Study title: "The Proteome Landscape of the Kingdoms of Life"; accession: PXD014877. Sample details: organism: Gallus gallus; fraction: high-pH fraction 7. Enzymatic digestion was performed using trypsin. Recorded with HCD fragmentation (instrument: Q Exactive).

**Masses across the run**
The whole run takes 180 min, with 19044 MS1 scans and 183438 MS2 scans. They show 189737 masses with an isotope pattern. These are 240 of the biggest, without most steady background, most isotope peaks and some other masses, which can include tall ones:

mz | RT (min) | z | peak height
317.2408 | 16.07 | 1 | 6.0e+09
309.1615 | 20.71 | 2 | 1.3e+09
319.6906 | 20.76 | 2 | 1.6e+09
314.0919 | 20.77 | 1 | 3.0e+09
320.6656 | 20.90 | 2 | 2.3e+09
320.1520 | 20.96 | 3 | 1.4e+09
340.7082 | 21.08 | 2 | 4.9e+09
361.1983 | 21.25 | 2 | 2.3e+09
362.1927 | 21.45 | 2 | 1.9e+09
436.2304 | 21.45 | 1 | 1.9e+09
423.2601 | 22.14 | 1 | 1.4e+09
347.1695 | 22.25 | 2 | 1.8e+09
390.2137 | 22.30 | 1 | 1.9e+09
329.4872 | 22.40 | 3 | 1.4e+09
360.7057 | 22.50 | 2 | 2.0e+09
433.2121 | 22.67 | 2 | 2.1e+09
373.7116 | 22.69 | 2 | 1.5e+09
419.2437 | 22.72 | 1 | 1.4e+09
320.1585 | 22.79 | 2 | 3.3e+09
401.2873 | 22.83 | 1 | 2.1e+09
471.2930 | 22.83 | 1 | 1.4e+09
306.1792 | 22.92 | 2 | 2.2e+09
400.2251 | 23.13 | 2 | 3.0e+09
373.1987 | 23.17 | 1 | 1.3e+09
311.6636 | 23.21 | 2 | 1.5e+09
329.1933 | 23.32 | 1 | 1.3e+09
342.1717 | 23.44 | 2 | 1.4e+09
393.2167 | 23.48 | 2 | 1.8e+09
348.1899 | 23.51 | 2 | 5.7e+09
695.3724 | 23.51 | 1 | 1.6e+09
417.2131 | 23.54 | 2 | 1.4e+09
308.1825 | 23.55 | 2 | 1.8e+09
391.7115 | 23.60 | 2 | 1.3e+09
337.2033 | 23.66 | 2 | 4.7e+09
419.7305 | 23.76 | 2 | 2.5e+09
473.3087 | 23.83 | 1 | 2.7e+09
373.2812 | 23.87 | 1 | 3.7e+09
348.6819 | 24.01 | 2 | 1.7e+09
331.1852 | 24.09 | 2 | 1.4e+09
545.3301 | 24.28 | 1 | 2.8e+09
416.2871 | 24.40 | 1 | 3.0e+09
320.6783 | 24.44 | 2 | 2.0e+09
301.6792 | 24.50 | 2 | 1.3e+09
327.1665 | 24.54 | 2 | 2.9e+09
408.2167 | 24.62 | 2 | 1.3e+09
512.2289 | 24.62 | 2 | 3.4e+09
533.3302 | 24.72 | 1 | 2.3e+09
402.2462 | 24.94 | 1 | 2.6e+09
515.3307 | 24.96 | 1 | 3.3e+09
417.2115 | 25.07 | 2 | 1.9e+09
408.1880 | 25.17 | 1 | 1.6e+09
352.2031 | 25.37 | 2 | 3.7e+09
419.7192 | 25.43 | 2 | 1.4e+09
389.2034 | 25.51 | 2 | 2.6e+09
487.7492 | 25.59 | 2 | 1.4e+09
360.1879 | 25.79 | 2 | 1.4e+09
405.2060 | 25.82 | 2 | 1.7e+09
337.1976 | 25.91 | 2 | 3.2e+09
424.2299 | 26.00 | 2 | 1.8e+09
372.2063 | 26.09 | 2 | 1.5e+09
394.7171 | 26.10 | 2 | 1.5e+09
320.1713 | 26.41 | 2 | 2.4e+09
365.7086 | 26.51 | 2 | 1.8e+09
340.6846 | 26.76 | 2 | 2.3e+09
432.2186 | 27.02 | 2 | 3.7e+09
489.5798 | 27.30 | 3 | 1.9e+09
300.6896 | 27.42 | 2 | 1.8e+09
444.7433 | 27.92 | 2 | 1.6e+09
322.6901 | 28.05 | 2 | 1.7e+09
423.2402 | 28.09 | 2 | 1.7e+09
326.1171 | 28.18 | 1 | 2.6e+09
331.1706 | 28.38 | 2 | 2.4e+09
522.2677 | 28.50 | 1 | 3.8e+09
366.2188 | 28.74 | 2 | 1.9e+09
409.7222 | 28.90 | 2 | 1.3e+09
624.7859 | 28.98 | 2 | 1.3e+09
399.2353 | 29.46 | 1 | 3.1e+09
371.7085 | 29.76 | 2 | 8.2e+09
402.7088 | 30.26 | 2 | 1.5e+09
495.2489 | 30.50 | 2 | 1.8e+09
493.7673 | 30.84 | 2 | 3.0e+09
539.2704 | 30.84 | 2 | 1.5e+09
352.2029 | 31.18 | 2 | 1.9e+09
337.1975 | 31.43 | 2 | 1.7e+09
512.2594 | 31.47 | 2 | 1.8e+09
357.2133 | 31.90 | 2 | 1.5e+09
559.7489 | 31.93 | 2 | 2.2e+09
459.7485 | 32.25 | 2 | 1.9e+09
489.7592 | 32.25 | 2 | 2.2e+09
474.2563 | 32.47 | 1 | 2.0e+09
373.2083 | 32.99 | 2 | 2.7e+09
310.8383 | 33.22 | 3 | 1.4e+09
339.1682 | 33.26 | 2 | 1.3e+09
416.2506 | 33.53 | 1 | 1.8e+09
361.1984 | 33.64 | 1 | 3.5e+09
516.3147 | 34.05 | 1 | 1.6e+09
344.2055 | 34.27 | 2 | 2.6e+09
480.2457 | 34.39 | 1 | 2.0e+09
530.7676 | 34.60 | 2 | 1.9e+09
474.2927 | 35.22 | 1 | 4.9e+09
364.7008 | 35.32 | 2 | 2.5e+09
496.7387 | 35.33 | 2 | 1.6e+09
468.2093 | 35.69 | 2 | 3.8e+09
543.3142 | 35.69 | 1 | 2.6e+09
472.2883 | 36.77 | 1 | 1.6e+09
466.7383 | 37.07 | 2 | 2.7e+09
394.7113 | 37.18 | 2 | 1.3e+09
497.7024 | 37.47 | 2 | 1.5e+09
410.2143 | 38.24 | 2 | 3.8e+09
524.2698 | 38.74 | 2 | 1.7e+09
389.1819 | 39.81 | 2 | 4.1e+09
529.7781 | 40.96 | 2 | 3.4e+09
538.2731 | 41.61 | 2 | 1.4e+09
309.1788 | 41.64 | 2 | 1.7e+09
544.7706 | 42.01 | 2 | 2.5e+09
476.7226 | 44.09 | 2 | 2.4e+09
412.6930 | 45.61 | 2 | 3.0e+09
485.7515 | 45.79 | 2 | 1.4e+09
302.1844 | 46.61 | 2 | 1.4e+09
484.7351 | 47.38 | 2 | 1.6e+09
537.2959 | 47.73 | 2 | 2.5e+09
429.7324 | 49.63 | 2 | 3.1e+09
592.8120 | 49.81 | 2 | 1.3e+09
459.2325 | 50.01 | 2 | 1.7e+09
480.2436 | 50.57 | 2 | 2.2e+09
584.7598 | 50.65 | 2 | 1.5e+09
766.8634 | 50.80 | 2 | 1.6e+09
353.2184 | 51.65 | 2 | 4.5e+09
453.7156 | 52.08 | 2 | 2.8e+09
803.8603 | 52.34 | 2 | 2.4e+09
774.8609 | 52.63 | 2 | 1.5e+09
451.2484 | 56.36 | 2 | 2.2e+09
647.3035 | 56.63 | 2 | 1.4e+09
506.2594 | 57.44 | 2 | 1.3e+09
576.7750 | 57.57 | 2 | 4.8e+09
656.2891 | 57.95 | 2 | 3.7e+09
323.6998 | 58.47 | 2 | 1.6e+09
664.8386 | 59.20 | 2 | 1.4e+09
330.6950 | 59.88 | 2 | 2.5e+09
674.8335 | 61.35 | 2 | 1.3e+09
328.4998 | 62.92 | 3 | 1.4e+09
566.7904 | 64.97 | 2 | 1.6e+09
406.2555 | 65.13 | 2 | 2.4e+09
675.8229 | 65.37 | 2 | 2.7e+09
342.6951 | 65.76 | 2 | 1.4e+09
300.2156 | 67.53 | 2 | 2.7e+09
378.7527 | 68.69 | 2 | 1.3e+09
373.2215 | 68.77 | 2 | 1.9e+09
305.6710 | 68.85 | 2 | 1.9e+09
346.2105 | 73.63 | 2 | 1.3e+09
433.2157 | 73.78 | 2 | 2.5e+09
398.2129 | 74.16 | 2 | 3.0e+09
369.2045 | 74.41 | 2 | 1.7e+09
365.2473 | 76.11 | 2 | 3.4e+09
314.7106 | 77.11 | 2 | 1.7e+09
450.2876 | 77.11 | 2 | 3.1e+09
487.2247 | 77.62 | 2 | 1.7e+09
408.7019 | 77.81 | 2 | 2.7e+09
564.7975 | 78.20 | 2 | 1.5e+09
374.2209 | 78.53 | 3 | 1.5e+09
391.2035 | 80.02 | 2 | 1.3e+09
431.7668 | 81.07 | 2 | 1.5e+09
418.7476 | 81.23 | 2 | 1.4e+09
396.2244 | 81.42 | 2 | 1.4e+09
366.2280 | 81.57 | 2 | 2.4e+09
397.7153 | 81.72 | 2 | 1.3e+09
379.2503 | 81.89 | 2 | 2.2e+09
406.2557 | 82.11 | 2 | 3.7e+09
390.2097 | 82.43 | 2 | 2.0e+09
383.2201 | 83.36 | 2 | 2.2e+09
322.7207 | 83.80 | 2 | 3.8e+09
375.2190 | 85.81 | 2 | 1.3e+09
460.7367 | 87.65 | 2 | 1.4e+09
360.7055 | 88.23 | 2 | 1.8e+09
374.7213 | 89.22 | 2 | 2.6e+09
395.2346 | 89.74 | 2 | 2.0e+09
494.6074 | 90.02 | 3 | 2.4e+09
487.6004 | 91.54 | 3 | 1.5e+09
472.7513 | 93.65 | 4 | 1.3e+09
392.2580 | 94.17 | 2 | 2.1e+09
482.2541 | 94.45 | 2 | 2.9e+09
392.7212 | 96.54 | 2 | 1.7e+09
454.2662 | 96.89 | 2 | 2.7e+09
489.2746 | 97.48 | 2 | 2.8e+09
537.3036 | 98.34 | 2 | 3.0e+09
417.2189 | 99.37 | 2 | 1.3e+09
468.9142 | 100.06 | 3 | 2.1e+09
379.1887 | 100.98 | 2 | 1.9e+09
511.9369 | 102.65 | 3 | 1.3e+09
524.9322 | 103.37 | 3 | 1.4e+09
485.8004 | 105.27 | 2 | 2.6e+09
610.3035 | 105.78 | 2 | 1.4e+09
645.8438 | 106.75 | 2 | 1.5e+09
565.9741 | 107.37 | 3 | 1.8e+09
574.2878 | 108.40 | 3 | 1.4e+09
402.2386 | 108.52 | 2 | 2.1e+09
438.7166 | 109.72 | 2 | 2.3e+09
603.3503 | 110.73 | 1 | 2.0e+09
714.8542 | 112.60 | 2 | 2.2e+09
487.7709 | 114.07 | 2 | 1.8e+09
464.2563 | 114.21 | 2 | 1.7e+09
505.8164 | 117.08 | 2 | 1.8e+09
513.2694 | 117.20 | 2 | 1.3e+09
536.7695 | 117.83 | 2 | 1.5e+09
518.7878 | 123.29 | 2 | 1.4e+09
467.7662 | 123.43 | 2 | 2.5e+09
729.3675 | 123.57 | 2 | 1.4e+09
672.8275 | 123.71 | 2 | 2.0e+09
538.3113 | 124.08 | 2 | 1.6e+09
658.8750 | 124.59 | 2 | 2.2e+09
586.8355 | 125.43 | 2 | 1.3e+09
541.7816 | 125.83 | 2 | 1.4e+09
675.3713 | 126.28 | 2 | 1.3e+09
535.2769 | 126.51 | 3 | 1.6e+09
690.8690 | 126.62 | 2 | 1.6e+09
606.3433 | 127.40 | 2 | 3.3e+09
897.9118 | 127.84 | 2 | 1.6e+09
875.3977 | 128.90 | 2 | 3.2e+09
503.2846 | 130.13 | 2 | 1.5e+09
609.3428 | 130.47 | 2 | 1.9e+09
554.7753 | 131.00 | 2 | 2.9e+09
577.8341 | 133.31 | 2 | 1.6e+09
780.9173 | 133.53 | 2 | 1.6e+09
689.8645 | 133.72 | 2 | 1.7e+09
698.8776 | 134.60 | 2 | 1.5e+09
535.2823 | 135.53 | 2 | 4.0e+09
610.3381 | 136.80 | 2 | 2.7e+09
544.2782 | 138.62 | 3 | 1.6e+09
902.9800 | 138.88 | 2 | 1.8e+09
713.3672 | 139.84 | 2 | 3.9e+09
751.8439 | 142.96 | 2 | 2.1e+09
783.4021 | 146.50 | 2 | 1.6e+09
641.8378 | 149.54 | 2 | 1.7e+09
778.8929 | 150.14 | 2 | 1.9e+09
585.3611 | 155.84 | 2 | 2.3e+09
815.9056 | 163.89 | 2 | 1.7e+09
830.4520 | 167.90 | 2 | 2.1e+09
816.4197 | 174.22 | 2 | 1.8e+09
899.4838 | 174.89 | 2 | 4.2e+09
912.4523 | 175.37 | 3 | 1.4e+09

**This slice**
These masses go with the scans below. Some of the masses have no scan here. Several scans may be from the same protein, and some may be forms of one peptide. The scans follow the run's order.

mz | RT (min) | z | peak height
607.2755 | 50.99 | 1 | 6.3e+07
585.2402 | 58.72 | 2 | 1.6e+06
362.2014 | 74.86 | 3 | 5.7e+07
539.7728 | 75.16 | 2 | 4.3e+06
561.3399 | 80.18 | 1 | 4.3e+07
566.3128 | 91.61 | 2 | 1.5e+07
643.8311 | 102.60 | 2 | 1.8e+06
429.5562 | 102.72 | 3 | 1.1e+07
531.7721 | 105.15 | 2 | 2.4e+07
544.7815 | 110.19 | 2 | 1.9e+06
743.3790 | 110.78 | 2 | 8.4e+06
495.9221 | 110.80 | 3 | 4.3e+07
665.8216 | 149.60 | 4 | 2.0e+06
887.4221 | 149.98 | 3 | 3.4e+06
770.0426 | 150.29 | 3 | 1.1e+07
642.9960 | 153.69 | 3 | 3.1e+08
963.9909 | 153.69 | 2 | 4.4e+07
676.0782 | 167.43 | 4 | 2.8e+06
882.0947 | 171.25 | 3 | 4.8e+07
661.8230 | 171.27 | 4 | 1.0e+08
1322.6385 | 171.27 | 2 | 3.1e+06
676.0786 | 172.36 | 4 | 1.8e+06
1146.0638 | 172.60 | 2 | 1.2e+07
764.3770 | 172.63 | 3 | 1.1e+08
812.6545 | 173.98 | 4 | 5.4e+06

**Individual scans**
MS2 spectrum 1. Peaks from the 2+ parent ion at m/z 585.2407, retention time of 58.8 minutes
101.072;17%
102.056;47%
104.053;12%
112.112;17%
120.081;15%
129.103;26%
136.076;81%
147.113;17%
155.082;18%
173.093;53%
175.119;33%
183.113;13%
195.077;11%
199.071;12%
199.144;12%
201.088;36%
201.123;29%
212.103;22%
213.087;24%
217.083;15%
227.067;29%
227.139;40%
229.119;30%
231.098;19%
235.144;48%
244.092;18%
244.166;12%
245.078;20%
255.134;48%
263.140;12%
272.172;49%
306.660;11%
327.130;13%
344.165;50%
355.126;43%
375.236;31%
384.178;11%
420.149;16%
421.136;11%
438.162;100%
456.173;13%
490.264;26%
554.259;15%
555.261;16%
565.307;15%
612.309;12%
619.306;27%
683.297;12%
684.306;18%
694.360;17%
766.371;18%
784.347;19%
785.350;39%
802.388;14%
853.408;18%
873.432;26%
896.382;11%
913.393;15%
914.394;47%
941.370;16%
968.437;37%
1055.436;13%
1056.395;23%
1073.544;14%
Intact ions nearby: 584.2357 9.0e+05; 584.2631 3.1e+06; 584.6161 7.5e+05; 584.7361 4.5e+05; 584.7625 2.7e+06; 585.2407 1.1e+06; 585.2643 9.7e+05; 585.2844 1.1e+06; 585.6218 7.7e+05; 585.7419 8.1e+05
Putative peptide: LDEDSEHPPM
ID confidence: weak
Source protein: WD repeat domain phosphoinositide-interacting protein 2 (WIPI2, Q5ZHN3), if the peptide is right
Annotated peaks:
mz,ion
344.165,y3
102.056,E immonium
229.119,b2
201.123,a2
1056.395,y9
941.370,y8
104.053,M immonium

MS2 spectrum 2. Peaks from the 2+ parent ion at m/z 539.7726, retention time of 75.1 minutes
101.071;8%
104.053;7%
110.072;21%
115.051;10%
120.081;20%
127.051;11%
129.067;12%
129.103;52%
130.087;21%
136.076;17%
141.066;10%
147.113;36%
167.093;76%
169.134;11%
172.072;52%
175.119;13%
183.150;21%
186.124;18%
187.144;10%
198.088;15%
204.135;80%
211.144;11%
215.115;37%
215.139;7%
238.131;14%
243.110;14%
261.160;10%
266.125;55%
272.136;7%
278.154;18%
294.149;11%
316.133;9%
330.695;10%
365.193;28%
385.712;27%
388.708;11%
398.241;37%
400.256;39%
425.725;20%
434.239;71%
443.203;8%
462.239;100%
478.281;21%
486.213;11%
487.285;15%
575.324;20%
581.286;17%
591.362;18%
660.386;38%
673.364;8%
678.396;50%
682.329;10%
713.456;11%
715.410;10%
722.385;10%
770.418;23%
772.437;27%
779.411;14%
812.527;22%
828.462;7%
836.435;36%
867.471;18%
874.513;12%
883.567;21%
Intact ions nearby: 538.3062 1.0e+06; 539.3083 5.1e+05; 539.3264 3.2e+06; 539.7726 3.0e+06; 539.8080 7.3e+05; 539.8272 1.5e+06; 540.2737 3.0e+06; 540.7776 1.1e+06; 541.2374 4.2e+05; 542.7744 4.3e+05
Putative peptide: GGGAGGFLPAM[+15.9949]K
ID confidence: very strong
Source protein: RNA-splicing ligase RtcB homolog (RTCB, F1NYI3)
Annotated peaks:
mz,ion
462.239,y4
129.103,y1-H2O
172.072,b3
398.241,y4-CH4SO
215.115,a4
836.435,y8
147.113,y1
772.437,y8-CH4SO
130.087,y1-NH3
575.324,y5
120.081,F immonium
779.411,y7
243.110,b4
294.149,y2
486.213,b7-H2O
715.410,y7-CH4SO
115.051,b2
722.385,y6
316.133,int. PAM[+15.9949]
104.053,M immonium

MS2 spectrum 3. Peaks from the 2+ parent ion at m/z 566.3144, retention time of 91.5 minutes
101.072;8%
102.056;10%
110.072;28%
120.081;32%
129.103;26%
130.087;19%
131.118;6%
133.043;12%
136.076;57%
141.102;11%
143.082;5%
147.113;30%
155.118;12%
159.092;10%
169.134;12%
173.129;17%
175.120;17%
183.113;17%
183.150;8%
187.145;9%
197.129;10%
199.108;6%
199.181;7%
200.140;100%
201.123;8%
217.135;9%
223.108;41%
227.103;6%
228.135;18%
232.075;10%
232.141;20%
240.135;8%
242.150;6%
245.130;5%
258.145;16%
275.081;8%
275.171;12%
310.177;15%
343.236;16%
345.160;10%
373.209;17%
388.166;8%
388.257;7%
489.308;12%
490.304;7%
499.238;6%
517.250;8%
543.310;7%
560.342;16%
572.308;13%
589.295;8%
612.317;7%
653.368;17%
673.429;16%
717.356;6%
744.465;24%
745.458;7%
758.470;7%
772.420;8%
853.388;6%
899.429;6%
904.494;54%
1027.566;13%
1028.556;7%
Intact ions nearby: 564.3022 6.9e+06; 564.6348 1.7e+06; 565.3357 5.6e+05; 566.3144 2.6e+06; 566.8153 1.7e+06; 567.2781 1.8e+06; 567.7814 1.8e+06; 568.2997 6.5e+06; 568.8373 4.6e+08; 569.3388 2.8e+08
Putative peptide: NIC[+57.0215]ALATIQK
ID confidence: very strong
Source protein: WD repeat domain phosphoinositide-interacting protein 2 (WIPI2, Q5ZHN3)
Annotated peaks:
mz,ion
200.140,a2
904.494,y8
147.113,y1
129.103,y1-H2O
744.465,y7
130.087,y1-NH3
228.135,b2
673.429,y6
258.145,y2-NH3
560.342,y5
275.171,y2
489.308,y4
133.043,C(cam) immonium
345.160,int. IC[+57.0215]A
388.166,b3
101.072,Q immonium
388.257,y3
543.310,y5-NH3

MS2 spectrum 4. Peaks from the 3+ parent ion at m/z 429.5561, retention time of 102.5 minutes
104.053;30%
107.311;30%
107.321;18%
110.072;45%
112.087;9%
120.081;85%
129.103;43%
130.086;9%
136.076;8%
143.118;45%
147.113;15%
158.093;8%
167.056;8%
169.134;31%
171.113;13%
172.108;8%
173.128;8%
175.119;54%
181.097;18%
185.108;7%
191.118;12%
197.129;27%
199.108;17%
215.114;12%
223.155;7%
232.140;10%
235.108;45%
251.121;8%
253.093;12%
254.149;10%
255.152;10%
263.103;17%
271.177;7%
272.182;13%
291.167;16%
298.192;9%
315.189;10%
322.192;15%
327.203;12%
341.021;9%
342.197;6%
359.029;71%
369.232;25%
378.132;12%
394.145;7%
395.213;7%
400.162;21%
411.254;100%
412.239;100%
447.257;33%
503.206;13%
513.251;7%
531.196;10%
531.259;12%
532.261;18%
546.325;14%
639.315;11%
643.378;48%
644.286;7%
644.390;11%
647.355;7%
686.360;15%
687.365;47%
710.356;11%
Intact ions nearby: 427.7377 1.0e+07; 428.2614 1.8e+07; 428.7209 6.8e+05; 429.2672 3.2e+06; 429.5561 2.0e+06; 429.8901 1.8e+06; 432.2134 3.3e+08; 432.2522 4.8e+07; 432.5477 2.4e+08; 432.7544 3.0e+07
Putative peptide: MFDHIPVGVGSK
ID confidence: strong
Source protein: RNA-splicing ligase RtcB homolog (RTCB, F1NYI3)
Annotated peaks:
mz,ion
120.081,F immonium
643.378,y7
110.072,H immonium
129.103,y1-H2O
447.257,y5
104.053,M immonium
400.162,int. FDH
291.167,y3
147.113,y1
322.192,y7 2+
546.325,y6
254.149,int. PVG
130.086,y1-NH3
251.121,a2
644.286,b5
394.145,b3

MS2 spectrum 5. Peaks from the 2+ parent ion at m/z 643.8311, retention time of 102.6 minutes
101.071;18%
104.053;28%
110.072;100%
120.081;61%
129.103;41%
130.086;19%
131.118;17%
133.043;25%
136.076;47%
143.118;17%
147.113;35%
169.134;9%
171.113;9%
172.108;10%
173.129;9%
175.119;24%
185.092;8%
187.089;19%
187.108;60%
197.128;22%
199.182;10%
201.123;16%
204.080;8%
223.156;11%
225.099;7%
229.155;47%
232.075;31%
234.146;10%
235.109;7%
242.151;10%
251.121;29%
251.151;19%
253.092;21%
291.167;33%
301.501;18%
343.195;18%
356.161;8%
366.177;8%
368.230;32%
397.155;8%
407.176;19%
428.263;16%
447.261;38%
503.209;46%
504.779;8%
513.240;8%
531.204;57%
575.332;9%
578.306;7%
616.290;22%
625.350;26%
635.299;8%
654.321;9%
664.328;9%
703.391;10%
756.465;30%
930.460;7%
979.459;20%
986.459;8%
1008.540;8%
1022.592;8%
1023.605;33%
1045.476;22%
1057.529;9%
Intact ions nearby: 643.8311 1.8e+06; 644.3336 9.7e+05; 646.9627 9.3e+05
Same neutral mass as scan 4, at another charge and at about the same time. Shared peaks include scan 4's y1, y3 and y5.
Putative peptide: MFDHIPVGVGSK
ID confidence: very strong
Source protein: RNA-splicing ligase RtcB homolog (RTCB, F1NYI3)
Annotated peaks:
mz,ion
110.072,H immonium
120.081,F immonium
531.204,b4
503.209,a4
129.103,y1-H2O
447.261,y5
147.113,y1
291.167,y3
756.465,y8
251.121,a2
104.053,M immonium
130.086,y1-NH3
234.146,y2
504.779,y10 2+
366.177,int. DHI

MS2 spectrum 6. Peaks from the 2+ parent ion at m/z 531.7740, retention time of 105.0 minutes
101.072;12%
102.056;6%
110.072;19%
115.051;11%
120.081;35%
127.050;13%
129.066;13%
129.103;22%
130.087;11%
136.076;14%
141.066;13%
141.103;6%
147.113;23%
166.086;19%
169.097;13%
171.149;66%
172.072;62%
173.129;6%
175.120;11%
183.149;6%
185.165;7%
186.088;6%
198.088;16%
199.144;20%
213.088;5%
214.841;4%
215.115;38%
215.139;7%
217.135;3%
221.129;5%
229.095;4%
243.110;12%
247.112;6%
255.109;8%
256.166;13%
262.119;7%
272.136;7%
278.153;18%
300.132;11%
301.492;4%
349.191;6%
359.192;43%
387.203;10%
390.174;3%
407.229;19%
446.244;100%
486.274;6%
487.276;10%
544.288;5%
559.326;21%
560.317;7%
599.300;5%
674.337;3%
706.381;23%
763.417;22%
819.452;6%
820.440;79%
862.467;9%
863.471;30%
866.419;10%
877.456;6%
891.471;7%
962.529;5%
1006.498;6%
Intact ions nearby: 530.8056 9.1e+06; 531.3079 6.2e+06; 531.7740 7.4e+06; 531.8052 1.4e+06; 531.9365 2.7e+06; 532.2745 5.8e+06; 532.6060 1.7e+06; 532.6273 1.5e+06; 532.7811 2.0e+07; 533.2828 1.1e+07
Against scan 2, the neutral mass is about 16.00 Da lighter. The peaks in common include scan 2's b2, b3, b4 and y1. Shifted by that mass: scan 2's y2 to 278.153, y4 to 446.244, y5 to 559.326, y7 to 763.417, y8 to 820.440.
Putative peptide: GGGAGGFLPAMK
ID confidence: very strong
Source protein: RNA-splicing ligase RtcB homolog (RTCB, F1NYI3)
Annotated peaks:
mz,ion
446.244,y4
820.440,y8
172.072,b3
215.115,a4
120.081,F immonium
147.113,y1
129.103,y1-H2O
763.417,y7
559.326,y5
278.153,y2
129.066,int. GA
169.097,int. PA
243.110,b4
101.072,int. GA-CO
130.087,y1-NH3
115.051,b2
300.132,b5
262.119,int. GGF
891.471,y9
272.136,a5
141.103,int. PA-CO
349.191,y3
186.088,int. GGA
599.300,b8-H2O
Probably co-isolated: VVGVFTVPDK (2+), giving b2 199.144, b3 256.166, y3 359.192, y6 706.381, y8 862.467

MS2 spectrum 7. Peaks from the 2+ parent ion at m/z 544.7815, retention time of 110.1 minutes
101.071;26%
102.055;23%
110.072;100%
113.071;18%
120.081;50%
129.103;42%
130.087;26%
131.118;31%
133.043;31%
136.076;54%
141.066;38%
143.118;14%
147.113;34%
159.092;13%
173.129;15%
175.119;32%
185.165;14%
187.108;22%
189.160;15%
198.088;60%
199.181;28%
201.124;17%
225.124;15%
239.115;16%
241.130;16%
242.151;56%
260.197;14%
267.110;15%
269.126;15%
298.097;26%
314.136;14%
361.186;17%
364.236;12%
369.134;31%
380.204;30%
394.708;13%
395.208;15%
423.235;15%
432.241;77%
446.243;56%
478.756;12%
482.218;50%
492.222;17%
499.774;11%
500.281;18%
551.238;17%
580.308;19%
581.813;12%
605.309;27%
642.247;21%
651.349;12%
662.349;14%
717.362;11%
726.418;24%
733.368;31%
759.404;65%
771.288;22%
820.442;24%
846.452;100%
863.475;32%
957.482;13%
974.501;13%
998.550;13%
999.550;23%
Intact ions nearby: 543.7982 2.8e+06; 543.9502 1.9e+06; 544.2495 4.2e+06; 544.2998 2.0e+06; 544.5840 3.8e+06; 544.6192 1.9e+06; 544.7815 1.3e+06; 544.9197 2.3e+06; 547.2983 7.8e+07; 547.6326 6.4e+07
Putative peptide: [+26.0157]-GGGAGGFLPAMK
ID confidence: weak
Source protein: RNA-splicing ligase RtcB homolog (RTCB, F1NYI3), if the peptide is right
Annotated peaks:
mz,ion
198.088,b3
446.243,y4
120.081,F immonium
129.103,y1-H2O
141.066,b2
147.113,y1
130.087,y1-NH3
820.442,y8
113.071,a2
241.130,a4
269.126,b4

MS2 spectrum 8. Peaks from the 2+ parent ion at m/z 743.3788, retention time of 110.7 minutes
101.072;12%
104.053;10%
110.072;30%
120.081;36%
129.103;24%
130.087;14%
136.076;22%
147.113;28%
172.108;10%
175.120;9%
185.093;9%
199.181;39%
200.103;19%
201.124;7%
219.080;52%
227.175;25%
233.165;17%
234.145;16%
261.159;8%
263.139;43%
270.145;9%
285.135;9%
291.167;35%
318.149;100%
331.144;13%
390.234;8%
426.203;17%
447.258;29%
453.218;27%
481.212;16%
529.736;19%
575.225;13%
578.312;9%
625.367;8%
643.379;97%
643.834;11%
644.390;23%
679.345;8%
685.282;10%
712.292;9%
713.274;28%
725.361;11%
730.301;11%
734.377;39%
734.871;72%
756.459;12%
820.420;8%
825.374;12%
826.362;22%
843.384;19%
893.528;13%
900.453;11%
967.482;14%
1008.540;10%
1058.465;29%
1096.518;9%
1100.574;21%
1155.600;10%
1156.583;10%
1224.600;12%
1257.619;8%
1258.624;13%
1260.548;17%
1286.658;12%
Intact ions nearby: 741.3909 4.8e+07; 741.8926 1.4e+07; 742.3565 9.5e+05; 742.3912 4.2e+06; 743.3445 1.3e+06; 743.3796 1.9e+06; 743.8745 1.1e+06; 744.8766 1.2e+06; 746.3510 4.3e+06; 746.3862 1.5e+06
Against scan 5, the neutral mass is about 199.10 Da heavier. The peaks in common include that scan's y1, y2, y3, y5 and y8. Moved by the same mass: that scan's b4 to 730.301 (b6 here).
Putative peptide: QAMFDHIPVGVGSK
ID confidence: very strong
Source protein: RNA-splicing ligase RtcB homolog (RTCB, F1NYI3)
Annotated peaks:
mz,ion
643.379,y7
734.871,precursor-NH3 2+
734.377,precursor-H2O 2+
120.081,F immonium
291.167,y3
110.072,H immonium
447.258,y5
147.113,y1
713.274,b6-NH3
129.103,y1-H2O
826.362,b7-NH3
843.384,b7
200.103,b2
234.145,y2
130.087,y1-NH3
331.144,b3
893.528,y9
575.225,b5-H2O
101.072,a1
1286.658,y12
825.374,b7-H2O
756.459,y8
643.834,y12 2+
730.301,b6
104.053,M immonium
172.108,a2
1008.540,y10
712.292,b6-H2O
1096.518,b10
578.312,y11 2+
625.367,y7-H2O
679.345,y13 2+
390.234,y4

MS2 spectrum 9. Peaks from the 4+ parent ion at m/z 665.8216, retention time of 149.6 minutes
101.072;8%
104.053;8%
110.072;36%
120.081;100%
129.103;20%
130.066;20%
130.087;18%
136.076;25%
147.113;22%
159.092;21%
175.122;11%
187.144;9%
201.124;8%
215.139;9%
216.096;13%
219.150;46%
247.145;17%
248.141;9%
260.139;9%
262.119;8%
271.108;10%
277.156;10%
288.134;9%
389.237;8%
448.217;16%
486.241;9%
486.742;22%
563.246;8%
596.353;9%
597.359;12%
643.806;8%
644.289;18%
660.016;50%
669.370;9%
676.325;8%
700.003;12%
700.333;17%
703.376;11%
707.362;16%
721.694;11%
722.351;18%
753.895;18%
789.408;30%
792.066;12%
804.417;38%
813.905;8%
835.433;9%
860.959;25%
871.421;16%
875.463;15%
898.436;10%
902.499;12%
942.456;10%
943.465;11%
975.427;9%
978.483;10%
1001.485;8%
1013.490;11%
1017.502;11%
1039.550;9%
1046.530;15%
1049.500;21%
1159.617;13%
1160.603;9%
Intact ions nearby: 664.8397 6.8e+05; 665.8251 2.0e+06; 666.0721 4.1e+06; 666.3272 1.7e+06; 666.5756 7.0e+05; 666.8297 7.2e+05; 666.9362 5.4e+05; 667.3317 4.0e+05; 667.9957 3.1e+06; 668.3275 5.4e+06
Putative peptide: VFNTTPDDLDM[+15.9949]HVIYDVSHNIAK
ID confidence: strong
Source protein: RNA-splicing ligase RtcB homolog (RTCB, F1NYI3)
Annotated peaks:
mz,ion
120.081,F immonium
219.150,a2
110.072,H immonium
136.076,Y immonium
147.113,y1
1049.500,y18 2+
129.103,y1-H2O
130.087,y1-NH3
247.145,b2
700.333,y18 3+ M+1
1046.530,y9
1159.617,y10
700.003,y18 3+
1017.502,y18-CH4SO 2+
943.465,y16 2+
669.370,y6
104.053,M immonium
201.124,y2-NH3

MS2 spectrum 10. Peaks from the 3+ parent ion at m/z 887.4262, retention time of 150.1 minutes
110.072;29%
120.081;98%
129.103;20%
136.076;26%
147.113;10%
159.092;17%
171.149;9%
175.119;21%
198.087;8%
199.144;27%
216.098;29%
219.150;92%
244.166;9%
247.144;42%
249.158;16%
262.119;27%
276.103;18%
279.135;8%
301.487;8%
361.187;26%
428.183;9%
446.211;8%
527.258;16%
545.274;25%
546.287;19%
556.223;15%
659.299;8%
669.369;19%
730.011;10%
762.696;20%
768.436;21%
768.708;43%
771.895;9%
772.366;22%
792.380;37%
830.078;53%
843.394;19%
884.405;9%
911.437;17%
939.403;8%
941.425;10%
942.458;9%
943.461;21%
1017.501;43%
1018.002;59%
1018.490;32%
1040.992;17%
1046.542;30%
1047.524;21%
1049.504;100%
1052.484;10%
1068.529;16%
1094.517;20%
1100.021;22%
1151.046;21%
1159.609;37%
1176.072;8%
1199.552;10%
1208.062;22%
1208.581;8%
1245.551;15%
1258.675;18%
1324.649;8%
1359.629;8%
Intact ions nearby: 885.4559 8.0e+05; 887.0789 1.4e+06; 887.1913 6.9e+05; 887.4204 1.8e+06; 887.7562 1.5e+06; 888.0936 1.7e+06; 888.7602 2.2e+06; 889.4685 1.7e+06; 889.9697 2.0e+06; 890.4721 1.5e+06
Same neutral mass as scan 9, at another charge. Recurring here: scan 9's b2, y1, y6, y9, y10, y16 2+ and y18 2+.
Putative peptide: VFNTTPDDLDM[+15.9949]HVIYDVSHNIAK
ID confidence: very strong
Source protein: RNA-splicing ligase RtcB homolog (RTCB, F1NYI3)
Annotated peaks:
mz,ion
1049.504,y18 2+
120.081,F immonium
219.150,a2
1018.002,y18-CH4SO 2+ M+1
1017.501,y18-CH4SO 2+
247.144,b2
1159.609,y10
1046.542,y9
216.098,int. NT
110.072,H immonium
262.119,int. FN
361.187,b3
136.076,Y immonium
545.274,b5-H2O
1100.021,y19 2+
943.461,y16 2+
768.436,y7
129.103,y1-H2O
669.369,y6
1258.675,y11
1040.992,y18-NH3 2+
556.223,int. PDDLD
147.113,y1
771.895,y13 2+
198.087,int. NT-H2O

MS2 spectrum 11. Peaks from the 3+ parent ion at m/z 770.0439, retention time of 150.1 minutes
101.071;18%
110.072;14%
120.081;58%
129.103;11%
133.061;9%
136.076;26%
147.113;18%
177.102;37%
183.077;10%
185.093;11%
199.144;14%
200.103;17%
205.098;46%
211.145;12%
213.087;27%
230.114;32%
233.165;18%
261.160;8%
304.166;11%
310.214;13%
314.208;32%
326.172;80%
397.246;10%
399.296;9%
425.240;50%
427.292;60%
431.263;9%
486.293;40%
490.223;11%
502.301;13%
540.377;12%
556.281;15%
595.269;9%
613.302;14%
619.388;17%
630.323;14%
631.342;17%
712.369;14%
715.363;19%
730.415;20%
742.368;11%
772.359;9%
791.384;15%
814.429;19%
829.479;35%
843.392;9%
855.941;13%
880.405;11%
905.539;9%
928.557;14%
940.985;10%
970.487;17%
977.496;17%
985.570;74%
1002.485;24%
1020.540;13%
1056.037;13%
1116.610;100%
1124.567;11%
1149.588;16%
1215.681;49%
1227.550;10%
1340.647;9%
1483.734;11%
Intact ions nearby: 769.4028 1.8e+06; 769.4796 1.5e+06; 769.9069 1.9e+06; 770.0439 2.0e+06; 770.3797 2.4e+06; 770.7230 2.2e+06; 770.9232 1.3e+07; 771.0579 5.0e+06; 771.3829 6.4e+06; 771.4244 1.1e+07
Putative peptide: GFVPNM[+15.9949]HVEGVFYVNDPLEK with an M+1 precursor
ID confidence: strong
Source protein: RNA-splicing ligase RtcB homolog (RTCB, F1NYI3)
Annotated peaks:
mz,ion
326.172,int. DPL
120.081,F immonium
205.098,b2
486.293,y4
177.102,a2
136.076,Y immonium
1002.485,y17 2+
715.363,y6
814.429,y7
147.113,y1
977.496,y8
970.487,y17-CH4SO 2+
110.072,H immonium
304.166,b3
129.103,y1-H2O
1124.567,y9
595.269,int. PNM[+15.9949]HV

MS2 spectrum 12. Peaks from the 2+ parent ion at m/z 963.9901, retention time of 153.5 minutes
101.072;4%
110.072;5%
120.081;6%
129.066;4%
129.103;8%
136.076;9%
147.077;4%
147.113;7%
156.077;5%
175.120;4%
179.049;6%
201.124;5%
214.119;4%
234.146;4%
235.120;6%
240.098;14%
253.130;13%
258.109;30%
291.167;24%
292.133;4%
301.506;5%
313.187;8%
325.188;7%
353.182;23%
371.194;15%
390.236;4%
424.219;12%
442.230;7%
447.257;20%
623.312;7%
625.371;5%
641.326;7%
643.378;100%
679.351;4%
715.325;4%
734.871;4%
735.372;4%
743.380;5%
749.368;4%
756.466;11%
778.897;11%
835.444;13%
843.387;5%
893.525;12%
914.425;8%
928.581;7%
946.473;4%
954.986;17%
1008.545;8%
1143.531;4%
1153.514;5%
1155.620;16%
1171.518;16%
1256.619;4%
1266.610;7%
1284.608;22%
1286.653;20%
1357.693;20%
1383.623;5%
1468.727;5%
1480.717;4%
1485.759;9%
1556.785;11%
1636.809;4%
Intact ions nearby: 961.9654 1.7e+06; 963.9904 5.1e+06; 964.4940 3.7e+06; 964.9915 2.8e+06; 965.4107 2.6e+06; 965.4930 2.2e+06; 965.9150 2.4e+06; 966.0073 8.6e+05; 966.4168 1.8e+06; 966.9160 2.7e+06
Compared with scan 8, this peptide measures about 441.22 Da heavier. Shared peaks include that scan's y4, y5, y7, y8, y9, y10, y12 and y13 2+. Shifted by that mass: scan 8's b2 to 641.326 (b6 here), b6 to 1171.518 (b10 here), b7 to 1284.608 (b11 here).
Putative peptide: EQLAQAMFDHIPVGVGSK
ID confidence: very strong
Source protein: RNA-splicing ligase RtcB homolog (RTCB, F1NYI3)
Annotated peaks:
mz,ion
643.378,y7
258.109,b2
291.167,y3
353.182,b3-H2O
1284.608,b11
1357.693,y13
447.257,y5
1286.653,y12
954.986,precursor-H2O 2+
1171.518,b10
1155.620,y11
371.194,b3
240.098,b2-H2O
835.444,y16 2+
893.525,y9
424.219,b4-H2O
1556.785,y15
756.466,y8
778.897,y15 2+
1485.759,y14
1008.545,y10
129.103,y1-H2O
313.187,int. QLA
641.326,b6
1266.610,b11-H2O
442.230,b4
623.312,b6-H2O
147.113,y1
120.081,F immonium
1468.727,y14-NH3
1153.514,b10-H2O
110.072,H immonium
743.380,y14 2+
625.371,y7-H2O
234.146,y2
1256.619,a11
1480.717,b13
735.372,y14-NH3 2+ M+1
390.236,y4
734.871,y14-NH3 2+
679.351,y13 2+
1143.531,a10
214.119,int. GVG
1636.809,b15
101.072,Q immonium

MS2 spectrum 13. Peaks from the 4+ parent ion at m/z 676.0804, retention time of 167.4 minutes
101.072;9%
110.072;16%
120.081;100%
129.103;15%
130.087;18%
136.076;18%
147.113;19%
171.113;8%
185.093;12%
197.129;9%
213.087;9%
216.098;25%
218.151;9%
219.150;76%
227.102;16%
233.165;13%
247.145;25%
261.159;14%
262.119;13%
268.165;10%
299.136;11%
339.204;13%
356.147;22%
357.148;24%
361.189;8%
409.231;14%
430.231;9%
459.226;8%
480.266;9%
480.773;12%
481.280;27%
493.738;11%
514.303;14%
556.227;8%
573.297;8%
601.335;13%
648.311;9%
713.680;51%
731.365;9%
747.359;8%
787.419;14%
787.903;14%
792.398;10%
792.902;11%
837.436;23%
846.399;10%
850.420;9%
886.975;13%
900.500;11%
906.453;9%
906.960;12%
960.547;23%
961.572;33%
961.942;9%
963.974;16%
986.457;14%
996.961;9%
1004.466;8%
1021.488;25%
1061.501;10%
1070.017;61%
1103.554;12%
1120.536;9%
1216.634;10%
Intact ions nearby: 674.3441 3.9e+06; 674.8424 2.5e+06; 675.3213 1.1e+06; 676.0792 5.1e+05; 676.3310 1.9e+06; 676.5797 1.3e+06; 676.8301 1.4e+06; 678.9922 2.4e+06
Against scan 9, this peptide measures about 41.04 Da heavier. The peaks in common include that scan's b2 and y1. Shifted by that mass, divided by the ion's charge: that scan's y16 2+ to 963.974, y18 2+ to 1070.017, y18 3+ to 713.680.
Putative peptide: VFNTTPDDLDMHVIYDVSH[+57.0215]NIAK
ID confidence: moderate
Competing matches: VFNTTPDDLDMHVIYD[+57.0215]VSHNIAK [very weak]
Too few site-determining ions to place the modification firmly.
Source protein: RNA-splicing ligase RtcB homolog (RTCB, F1NYI3), if the peptide is right
Annotated peaks, taking the likeliest candidate:
mz,ion
120.081,F immonium
219.150,a2
1070.017,y18 2+
713.680,y18 3+
216.098,int. NT
247.145,b2
1021.488,y17 2+
147.113,y1
130.087,y1-NH3
136.076,Y immonium
110.072,H immonium
963.974,y16 2+
129.103,y1-H2O
986.457,b9-NH3
262.119,int. FN
1103.554,y9
906.960,y15 2+ M+1
185.093,int. PD-CO
792.902,y13 2+ M+1
1061.501,y18-NH3 2+
1216.634,y10
792.398,y13 2+
1120.536,y19 2+
906.453,y15 2+
218.151,y2
213.087,int. PD
556.227,int. PDDLD
747.359,y19 3+
361.189,b3

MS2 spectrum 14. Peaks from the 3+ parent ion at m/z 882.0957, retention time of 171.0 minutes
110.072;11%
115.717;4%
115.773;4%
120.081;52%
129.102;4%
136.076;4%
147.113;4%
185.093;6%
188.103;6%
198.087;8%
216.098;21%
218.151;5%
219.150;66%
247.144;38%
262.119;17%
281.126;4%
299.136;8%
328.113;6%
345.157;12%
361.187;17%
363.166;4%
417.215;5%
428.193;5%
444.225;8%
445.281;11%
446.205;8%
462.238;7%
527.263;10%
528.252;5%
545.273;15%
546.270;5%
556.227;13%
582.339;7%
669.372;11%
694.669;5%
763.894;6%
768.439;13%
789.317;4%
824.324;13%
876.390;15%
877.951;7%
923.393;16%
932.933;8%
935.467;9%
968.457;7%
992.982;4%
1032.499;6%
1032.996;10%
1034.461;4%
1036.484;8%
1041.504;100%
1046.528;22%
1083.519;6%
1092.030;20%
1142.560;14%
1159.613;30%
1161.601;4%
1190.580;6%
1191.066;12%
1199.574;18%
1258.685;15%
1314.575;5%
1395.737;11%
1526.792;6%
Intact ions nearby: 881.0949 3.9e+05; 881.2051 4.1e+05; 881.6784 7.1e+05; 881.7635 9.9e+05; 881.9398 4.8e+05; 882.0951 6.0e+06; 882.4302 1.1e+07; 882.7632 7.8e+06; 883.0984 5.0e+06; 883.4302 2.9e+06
Against scan 10, this peptide measures about 15.99 Da lighter. Recurring here: that scan's b2, b3, y1, y6, y7, y9, y10 and y11. Shifted by that mass, divided by the ion's charge: scan 10's y13 2+ to 763.894, y16 2+ to 935.467, y18 2+ to 1041.504, y19 2+ to 1092.030.
Putative peptide: VFNTTPDDLDMHVIYDVSHNIAK
ID confidence: very strong
Source protein: RNA-splicing ligase RtcB homolog (RTCB, F1NYI3)
Annotated peaks:
mz,ion
1041.504,y18 2+
219.150,a2
120.081,F immonium
247.144,b2
1159.613,y10
1046.528,y9
216.098,int. NT
1092.030,y19 2+
1199.574,y21 2+
262.119,int. FN
361.187,b3
1258.685,y11
545.273,b5-H2O
1142.560,y20 2+
556.227,int. PDDLD
768.439,y7
1191.066,y21-NH3 2+
345.157,int. FNT-H2O
110.072,H immonium
445.281,y4
669.372,y6
1395.737,y12
1032.996,y18-NH3 2+
935.467,y16 2+
198.087,int. NT-H2O
444.225,b4-H2O
877.951,y15 2+
462.238,b4
582.339,y5
328.113,int. PDD
763.894,y13 2+
1032.499,y18-H2O 2+
1190.580,y21-H2O 2+
188.103,int. NT-CO
1083.519,y19-NH3 2+
1526.792,y13
218.151,y2
147.113,y1
363.166,int. FNT
992.982,y17 2+
136.076,Y immonium
129.102,y1-H2O

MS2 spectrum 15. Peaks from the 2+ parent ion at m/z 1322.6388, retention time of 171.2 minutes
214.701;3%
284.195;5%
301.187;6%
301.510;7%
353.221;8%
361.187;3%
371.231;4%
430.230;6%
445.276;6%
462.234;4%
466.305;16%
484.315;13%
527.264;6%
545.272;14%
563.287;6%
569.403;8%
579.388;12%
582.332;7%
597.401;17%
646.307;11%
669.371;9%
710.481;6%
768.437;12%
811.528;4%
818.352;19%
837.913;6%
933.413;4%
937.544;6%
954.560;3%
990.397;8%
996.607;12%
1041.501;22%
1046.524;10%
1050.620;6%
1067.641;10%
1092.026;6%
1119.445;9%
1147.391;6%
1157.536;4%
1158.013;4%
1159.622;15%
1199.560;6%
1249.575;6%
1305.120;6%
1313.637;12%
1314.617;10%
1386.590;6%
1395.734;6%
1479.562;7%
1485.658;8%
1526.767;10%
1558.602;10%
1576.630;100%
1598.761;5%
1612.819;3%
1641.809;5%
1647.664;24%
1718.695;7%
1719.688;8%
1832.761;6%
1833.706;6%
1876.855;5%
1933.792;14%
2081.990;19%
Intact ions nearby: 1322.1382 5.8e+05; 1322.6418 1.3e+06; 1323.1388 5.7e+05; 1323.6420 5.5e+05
The same neutral mass as scan 14, at another charge and at about the same time. Shared peaks include that scan's y7, y9, y10, y12, y13, y18 2+, y19 2+ and y21 2+.
Putative peptide: VFNTTPDDLDMHVIYDVSHNIAK
ID confidence: very strong
Source protein: RNA-splicing ligase RtcB homolog (RTCB, F1NYI3)
Annotated peaks:
mz,ion
1041.501,y18 2+
2081.990,y18
1159.622,y10
545.272,b5-H2O
768.437,y7
1313.637,precursor-H2O 2+
1046.524,y9
1526.767,y13
669.371,y6
1485.658,b13
582.332,y5
563.287,b5
1386.590,b12
1199.560,y21 2+
1092.026,y19 2+
1249.575,b22 2+
1395.734,y12
445.276,y4
1641.809,y14
1598.761,b14
1876.855,b16
1157.536,b20 2+
462.234,b4
361.187,b3

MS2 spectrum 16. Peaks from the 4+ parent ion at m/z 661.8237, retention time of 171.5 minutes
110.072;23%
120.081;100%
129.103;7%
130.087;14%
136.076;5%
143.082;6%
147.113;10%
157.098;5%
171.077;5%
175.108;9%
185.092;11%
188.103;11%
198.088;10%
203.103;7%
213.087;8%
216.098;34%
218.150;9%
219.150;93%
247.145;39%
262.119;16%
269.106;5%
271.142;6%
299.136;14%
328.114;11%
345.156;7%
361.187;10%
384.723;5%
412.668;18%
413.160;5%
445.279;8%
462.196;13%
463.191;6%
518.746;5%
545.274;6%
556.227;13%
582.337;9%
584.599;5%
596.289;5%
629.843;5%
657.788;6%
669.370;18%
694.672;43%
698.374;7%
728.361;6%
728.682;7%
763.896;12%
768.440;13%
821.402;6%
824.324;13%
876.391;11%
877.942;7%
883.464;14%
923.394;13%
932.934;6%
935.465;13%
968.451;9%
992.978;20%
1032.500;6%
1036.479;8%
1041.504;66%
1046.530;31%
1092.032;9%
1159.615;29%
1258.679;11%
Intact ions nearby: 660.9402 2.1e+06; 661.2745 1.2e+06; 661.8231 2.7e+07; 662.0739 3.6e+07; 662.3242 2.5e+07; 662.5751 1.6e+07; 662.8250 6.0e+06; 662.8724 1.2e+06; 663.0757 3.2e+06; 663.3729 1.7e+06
Same neutral mass as scan 14, at another charge and at about the same time. Recurring here: that scan's y10, y11, y13 2+, y15 2+, y16 2+, y17 2+, y18 2+ and y19 2+.
Putative peptide: VFNTTPDDLDMHVIYDVSHNIAK
ID confidence: very strong
Source protein: RNA-splicing ligase RtcB homolog (RTCB, F1NYI3)
Annotated peaks:
mz,ion
120.081,F immonium
219.150,a2
1041.504,y18 2+
694.672,y18 3+
247.145,b2
216.098,int. NT
1046.530,y9
1159.615,y10
110.072,H immonium
992.978,y17 2+
669.370,y6
262.119,int. FN
883.464,y8
130.087,y1-NH3
935.465,y16 2+
556.227,int. PDDLD
768.440,y7
763.896,y13 2+
188.103,int. NT-CO
185.092,int. PD-CO
1258.679,y11
328.114,int. PDD
198.088,int. NT-H2O
361.187,b3
147.113,y1
582.337,y5
218.150,y2
175.108,int. TT-CO
1092.032,y19 2+
213.087,int. PD
445.279,y4
203.103,int. TT
877.942,y15 2+
129.103,y1-H2O
698.374,y12 2+
821.402,y14 2+
545.274,b5-H2O
1032.500,y18-H2O 2+
728.361,y19 3+
269.106,int. MH
136.076,Y immonium
384.723,y7 2+
629.843,y11 2+

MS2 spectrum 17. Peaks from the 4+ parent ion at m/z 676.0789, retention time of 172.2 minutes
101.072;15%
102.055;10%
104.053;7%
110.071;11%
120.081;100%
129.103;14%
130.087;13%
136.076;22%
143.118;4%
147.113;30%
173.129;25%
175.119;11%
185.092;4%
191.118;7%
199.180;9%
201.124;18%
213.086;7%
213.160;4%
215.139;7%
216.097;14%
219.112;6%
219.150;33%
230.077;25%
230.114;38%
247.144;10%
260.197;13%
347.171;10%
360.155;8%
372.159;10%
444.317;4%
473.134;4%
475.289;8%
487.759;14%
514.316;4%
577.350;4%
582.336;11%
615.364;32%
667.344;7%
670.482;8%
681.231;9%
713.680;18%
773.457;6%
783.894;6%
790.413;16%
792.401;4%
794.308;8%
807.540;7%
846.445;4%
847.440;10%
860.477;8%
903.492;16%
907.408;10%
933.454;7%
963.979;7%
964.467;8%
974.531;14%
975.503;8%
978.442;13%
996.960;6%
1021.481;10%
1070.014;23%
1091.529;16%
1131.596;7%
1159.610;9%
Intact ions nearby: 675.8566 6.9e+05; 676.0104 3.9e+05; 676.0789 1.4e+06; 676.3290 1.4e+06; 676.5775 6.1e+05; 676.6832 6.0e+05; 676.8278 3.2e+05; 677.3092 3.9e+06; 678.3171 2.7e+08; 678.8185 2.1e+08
Putative peptide: VFNTTPDDLDMH[+57.0215]VIYDVSHNIAK
ID confidence: very weak
Source protein: RNA-splicing ligase RtcB homolog (RTCB, F1NYI3), if the peptide is right
Annotated peaks:
mz,ion
120.081,F immonium
219.150,a2
147.113,y1
1070.014,y18 2+
136.076,Y immonium
713.680,y18 3+
201.124,y2-NH3
129.103,y1-H2O
216.097,int. NT
130.087,y1-NH3
582.336,y5
110.071,H immonium
1021.481,y17 2+
247.144,b2
1159.610,y10
104.053,M immonium
963.979,y16 2+
213.086,int. PD
783.894,y13-NH3 2+
185.092,int. PD-CO
792.401,y13 2+
213.160,int. VI

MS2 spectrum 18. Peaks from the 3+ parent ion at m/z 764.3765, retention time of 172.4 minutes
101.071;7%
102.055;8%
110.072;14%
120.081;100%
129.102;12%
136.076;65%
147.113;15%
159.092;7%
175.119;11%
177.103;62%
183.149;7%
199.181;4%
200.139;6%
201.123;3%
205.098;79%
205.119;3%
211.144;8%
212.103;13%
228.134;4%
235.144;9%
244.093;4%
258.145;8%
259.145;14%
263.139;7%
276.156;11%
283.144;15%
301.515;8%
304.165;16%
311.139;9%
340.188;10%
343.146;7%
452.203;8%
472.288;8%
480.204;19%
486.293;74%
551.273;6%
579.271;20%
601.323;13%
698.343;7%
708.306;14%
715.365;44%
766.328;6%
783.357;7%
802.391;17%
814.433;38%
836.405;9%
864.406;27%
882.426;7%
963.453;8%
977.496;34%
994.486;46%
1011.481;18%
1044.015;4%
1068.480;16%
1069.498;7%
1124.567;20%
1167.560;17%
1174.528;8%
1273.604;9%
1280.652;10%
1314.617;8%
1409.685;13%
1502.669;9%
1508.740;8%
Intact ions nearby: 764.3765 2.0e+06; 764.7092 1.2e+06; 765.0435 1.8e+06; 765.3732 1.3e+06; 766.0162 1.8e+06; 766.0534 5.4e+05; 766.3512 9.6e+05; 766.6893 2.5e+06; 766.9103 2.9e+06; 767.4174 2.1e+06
Putative peptide: GFVPNMHVEGVFYVNDPLEK
ID confidence: very strong
Source protein: RNA-splicing ligase RtcB homolog (RTCB, F1NYI3)
Annotated peaks:
mz,ion
120.081,F immonium
205.098,b2
486.293,y4
136.076,Y immonium
177.103,a2
994.486,y17 2+
715.365,y6
814.433,y7
977.496,y8
864.406,b8-H2O
579.271,int. PNMHV
1124.567,y9
480.204,int. PNMH
1011.481,b9
1167.560,b11
304.165,b3
1068.480,b10
147.113,y1
283.144,int. FY-CO
110.072,H immonium
1409.685,y12
601.323,y5
212.103,int. PN
129.102,y1-H2O
276.156,y2
1280.652,y11
340.188,int. PLE
311.139,int. FY
235.144,int. YV-CO
258.145,y2-H2O
1314.617,b12
1508.740,y13
211.144,int. PL
102.055,E immonium
343.146,int. PNM
698.343,y6-NH3
882.426,b8
263.139,int. YV
183.149,int. PL-CO
783.357,b7
766.328,b7-NH3
1044.015,y18 2+

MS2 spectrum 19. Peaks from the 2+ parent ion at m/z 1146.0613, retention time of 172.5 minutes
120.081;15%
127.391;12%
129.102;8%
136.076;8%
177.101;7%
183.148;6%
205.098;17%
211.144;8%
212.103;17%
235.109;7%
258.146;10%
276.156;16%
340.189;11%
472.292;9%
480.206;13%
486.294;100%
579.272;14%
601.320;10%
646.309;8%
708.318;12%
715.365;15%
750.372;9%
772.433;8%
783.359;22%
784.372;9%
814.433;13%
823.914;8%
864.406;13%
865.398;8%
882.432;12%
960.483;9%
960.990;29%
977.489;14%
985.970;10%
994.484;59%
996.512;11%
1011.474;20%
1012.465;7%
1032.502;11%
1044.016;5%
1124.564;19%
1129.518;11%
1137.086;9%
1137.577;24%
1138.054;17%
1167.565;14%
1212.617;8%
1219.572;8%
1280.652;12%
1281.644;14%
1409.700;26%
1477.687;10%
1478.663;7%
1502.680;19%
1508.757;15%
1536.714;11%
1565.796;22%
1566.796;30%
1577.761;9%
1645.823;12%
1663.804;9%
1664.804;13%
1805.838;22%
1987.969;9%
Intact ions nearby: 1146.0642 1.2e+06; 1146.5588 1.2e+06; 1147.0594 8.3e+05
Same neutral mass as scan 18, at another charge and at about the same time. Shared peaks include scan 18's y7, y8, y9, y11, y12, y13, y17 2+ and y18 2+.
Putative peptide: GFVPNMHVEGVFYVNDPLEK
ID confidence: very strong
Source protein: RNA-splicing ligase RtcB homolog (RTCB, F1NYI3)
Annotated peaks:
mz,ion
486.294,y4
994.484,y17 2+
1409.700,y12
783.359,b7
1805.838,b16
1011.474,b9
1124.564,y9
212.103,int. PN
205.098,b2
276.156,y2
1508.757,y13
715.365,y6
120.081,F immonium
977.489,y8
1167.565,b11
579.272,int. PNMHV
814.433,y7
480.206,int. PNMH
1280.652,y11
882.432,b8
708.318,int. PNMHVE
1645.823,y14
340.189,int. PLE
258.146,y2-H2O
985.970,y17-NH3 2+
1477.687,b13
601.320,y5
1987.969,y17
865.398,b8-NH3
211.144,int. PL
136.076,Y immonium
646.309,b6
129.102,y1-H2O
177.101,a2
183.148,int. PL-CO
1044.016,y18 2+

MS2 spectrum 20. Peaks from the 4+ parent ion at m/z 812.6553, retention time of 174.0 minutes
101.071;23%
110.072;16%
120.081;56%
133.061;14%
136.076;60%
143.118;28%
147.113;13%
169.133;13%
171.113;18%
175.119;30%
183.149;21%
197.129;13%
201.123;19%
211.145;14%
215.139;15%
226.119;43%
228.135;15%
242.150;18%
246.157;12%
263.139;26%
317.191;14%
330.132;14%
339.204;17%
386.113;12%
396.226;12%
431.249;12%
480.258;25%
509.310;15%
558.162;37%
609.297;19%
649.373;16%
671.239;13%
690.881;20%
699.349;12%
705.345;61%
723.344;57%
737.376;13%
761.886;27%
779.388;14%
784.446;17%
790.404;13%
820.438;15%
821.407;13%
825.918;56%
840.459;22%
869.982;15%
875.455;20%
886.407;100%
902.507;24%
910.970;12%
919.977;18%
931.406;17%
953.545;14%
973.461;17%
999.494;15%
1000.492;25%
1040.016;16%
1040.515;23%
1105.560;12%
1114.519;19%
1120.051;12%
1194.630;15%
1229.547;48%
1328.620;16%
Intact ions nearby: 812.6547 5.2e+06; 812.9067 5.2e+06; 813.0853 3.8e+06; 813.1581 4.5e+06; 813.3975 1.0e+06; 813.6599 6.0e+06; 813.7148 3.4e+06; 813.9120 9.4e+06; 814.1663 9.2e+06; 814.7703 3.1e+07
Putative peptide: GLPQLGTLGAGNHYAEIQVVDDIYNEYAAR
ID confidence: very strong
Source protein: RNA-splicing ligase RtcB homolog (RTCB, F1NYI3)
Annotated peaks:
mz,ion
886.407,y7
136.076,Y immonium
723.344,y6
825.918,y14-H2O 2+
1229.547,y10
226.119,int. PQ
175.119,y1
143.118,a2
480.258,y4
101.071,Q immonium
183.149,int. LP-CO
609.297,y5
1114.519,y9
171.113,b2
242.150,int. QL
339.204,int. LPQ
110.072,H immonium
649.373,b7-H2O
1328.620,y11
509.310,b5
999.494,y8
215.139,int. TL
228.135,int. QV
211.145,int. LP
330.132,int. VDD
317.191,y3
790.404,b16 2+
197.129,int. TL-H2O
910.970,b18 2+
246.157,y2
396.226,b4

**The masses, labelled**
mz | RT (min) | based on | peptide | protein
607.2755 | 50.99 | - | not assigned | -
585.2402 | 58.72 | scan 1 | LDEDSEHPPM (only a guess) | WIPI2, if the peptide is right
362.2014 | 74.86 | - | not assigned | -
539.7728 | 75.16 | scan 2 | GGGAGGFLPAM[+15.9949]K | RTCB
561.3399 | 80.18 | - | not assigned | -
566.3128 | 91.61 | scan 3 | NIC[+57.0215]ALATIQK | WIPI2
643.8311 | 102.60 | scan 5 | MFDHIPVGVGSK | RTCB
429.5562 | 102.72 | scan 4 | MFDHIPVGVGSK | RTCB
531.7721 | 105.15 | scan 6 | GGGAGGFLPAMK | RTCB
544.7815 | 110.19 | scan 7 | [+26.0157]-GGGAGGFLPAMK (only a guess) | RTCB, if the peptide is right
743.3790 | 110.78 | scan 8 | QAMFDHIPVGVGSK | RTCB
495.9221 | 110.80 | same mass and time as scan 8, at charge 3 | QAMFDHIPVGVGSK | RTCB
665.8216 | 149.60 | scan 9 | VFNTTPDDLDM[+15.9949]HVIYDVSHNIAK | RTCB
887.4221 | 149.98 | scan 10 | VFNTTPDDLDM[+15.9949]HVIYDVSHNIAK | RTCB
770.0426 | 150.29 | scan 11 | GFVPNM[+15.9949]HVEGVFYVNDPLEK with an M+1 precursor | RTCB
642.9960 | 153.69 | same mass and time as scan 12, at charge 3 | EQLAQAMFDHIPVGVGSK | RTCB
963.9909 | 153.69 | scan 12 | EQLAQAMFDHIPVGVGSK | RTCB
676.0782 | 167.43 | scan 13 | VFNTTPDDLDMHVIYDVSH[+57.0215]NIAK (uncertain) | RTCB, if the peptide is right
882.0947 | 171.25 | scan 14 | VFNTTPDDLDMHVIYDVSHNIAK | RTCB
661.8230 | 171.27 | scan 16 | VFNTTPDDLDMHVIYDVSHNIAK | RTCB
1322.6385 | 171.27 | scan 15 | VFNTTPDDLDMHVIYDVSHNIAK | RTCB
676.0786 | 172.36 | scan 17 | VFNTTPDDLDMH[+57.0215]VIYDVSHNIAK (only a guess) | RTCB, if the peptide is right
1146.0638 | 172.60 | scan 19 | GFVPNMHVEGVFYVNDPLEK | RTCB
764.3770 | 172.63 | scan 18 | GFVPNMHVEGVFYVNDPLEK | RTCB
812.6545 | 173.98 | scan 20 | GLPQLGTLGAGNHYAEIQVVDDIYNEYAAR | RTCB

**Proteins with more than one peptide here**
- Scans 2, 4, 5, 6, 8, 9, 10, 11, 12, 14, 15, 16, 18, 19 and 20: 7 peptides of RNA-splicing ligase RtcB homolog (RTCB, F1NYI3). These scans cover residues 25-44, 56-67, 141-158, 215-244 and 335-357 of its 505 residues. Scans 7, 13 and 17 may belong here too.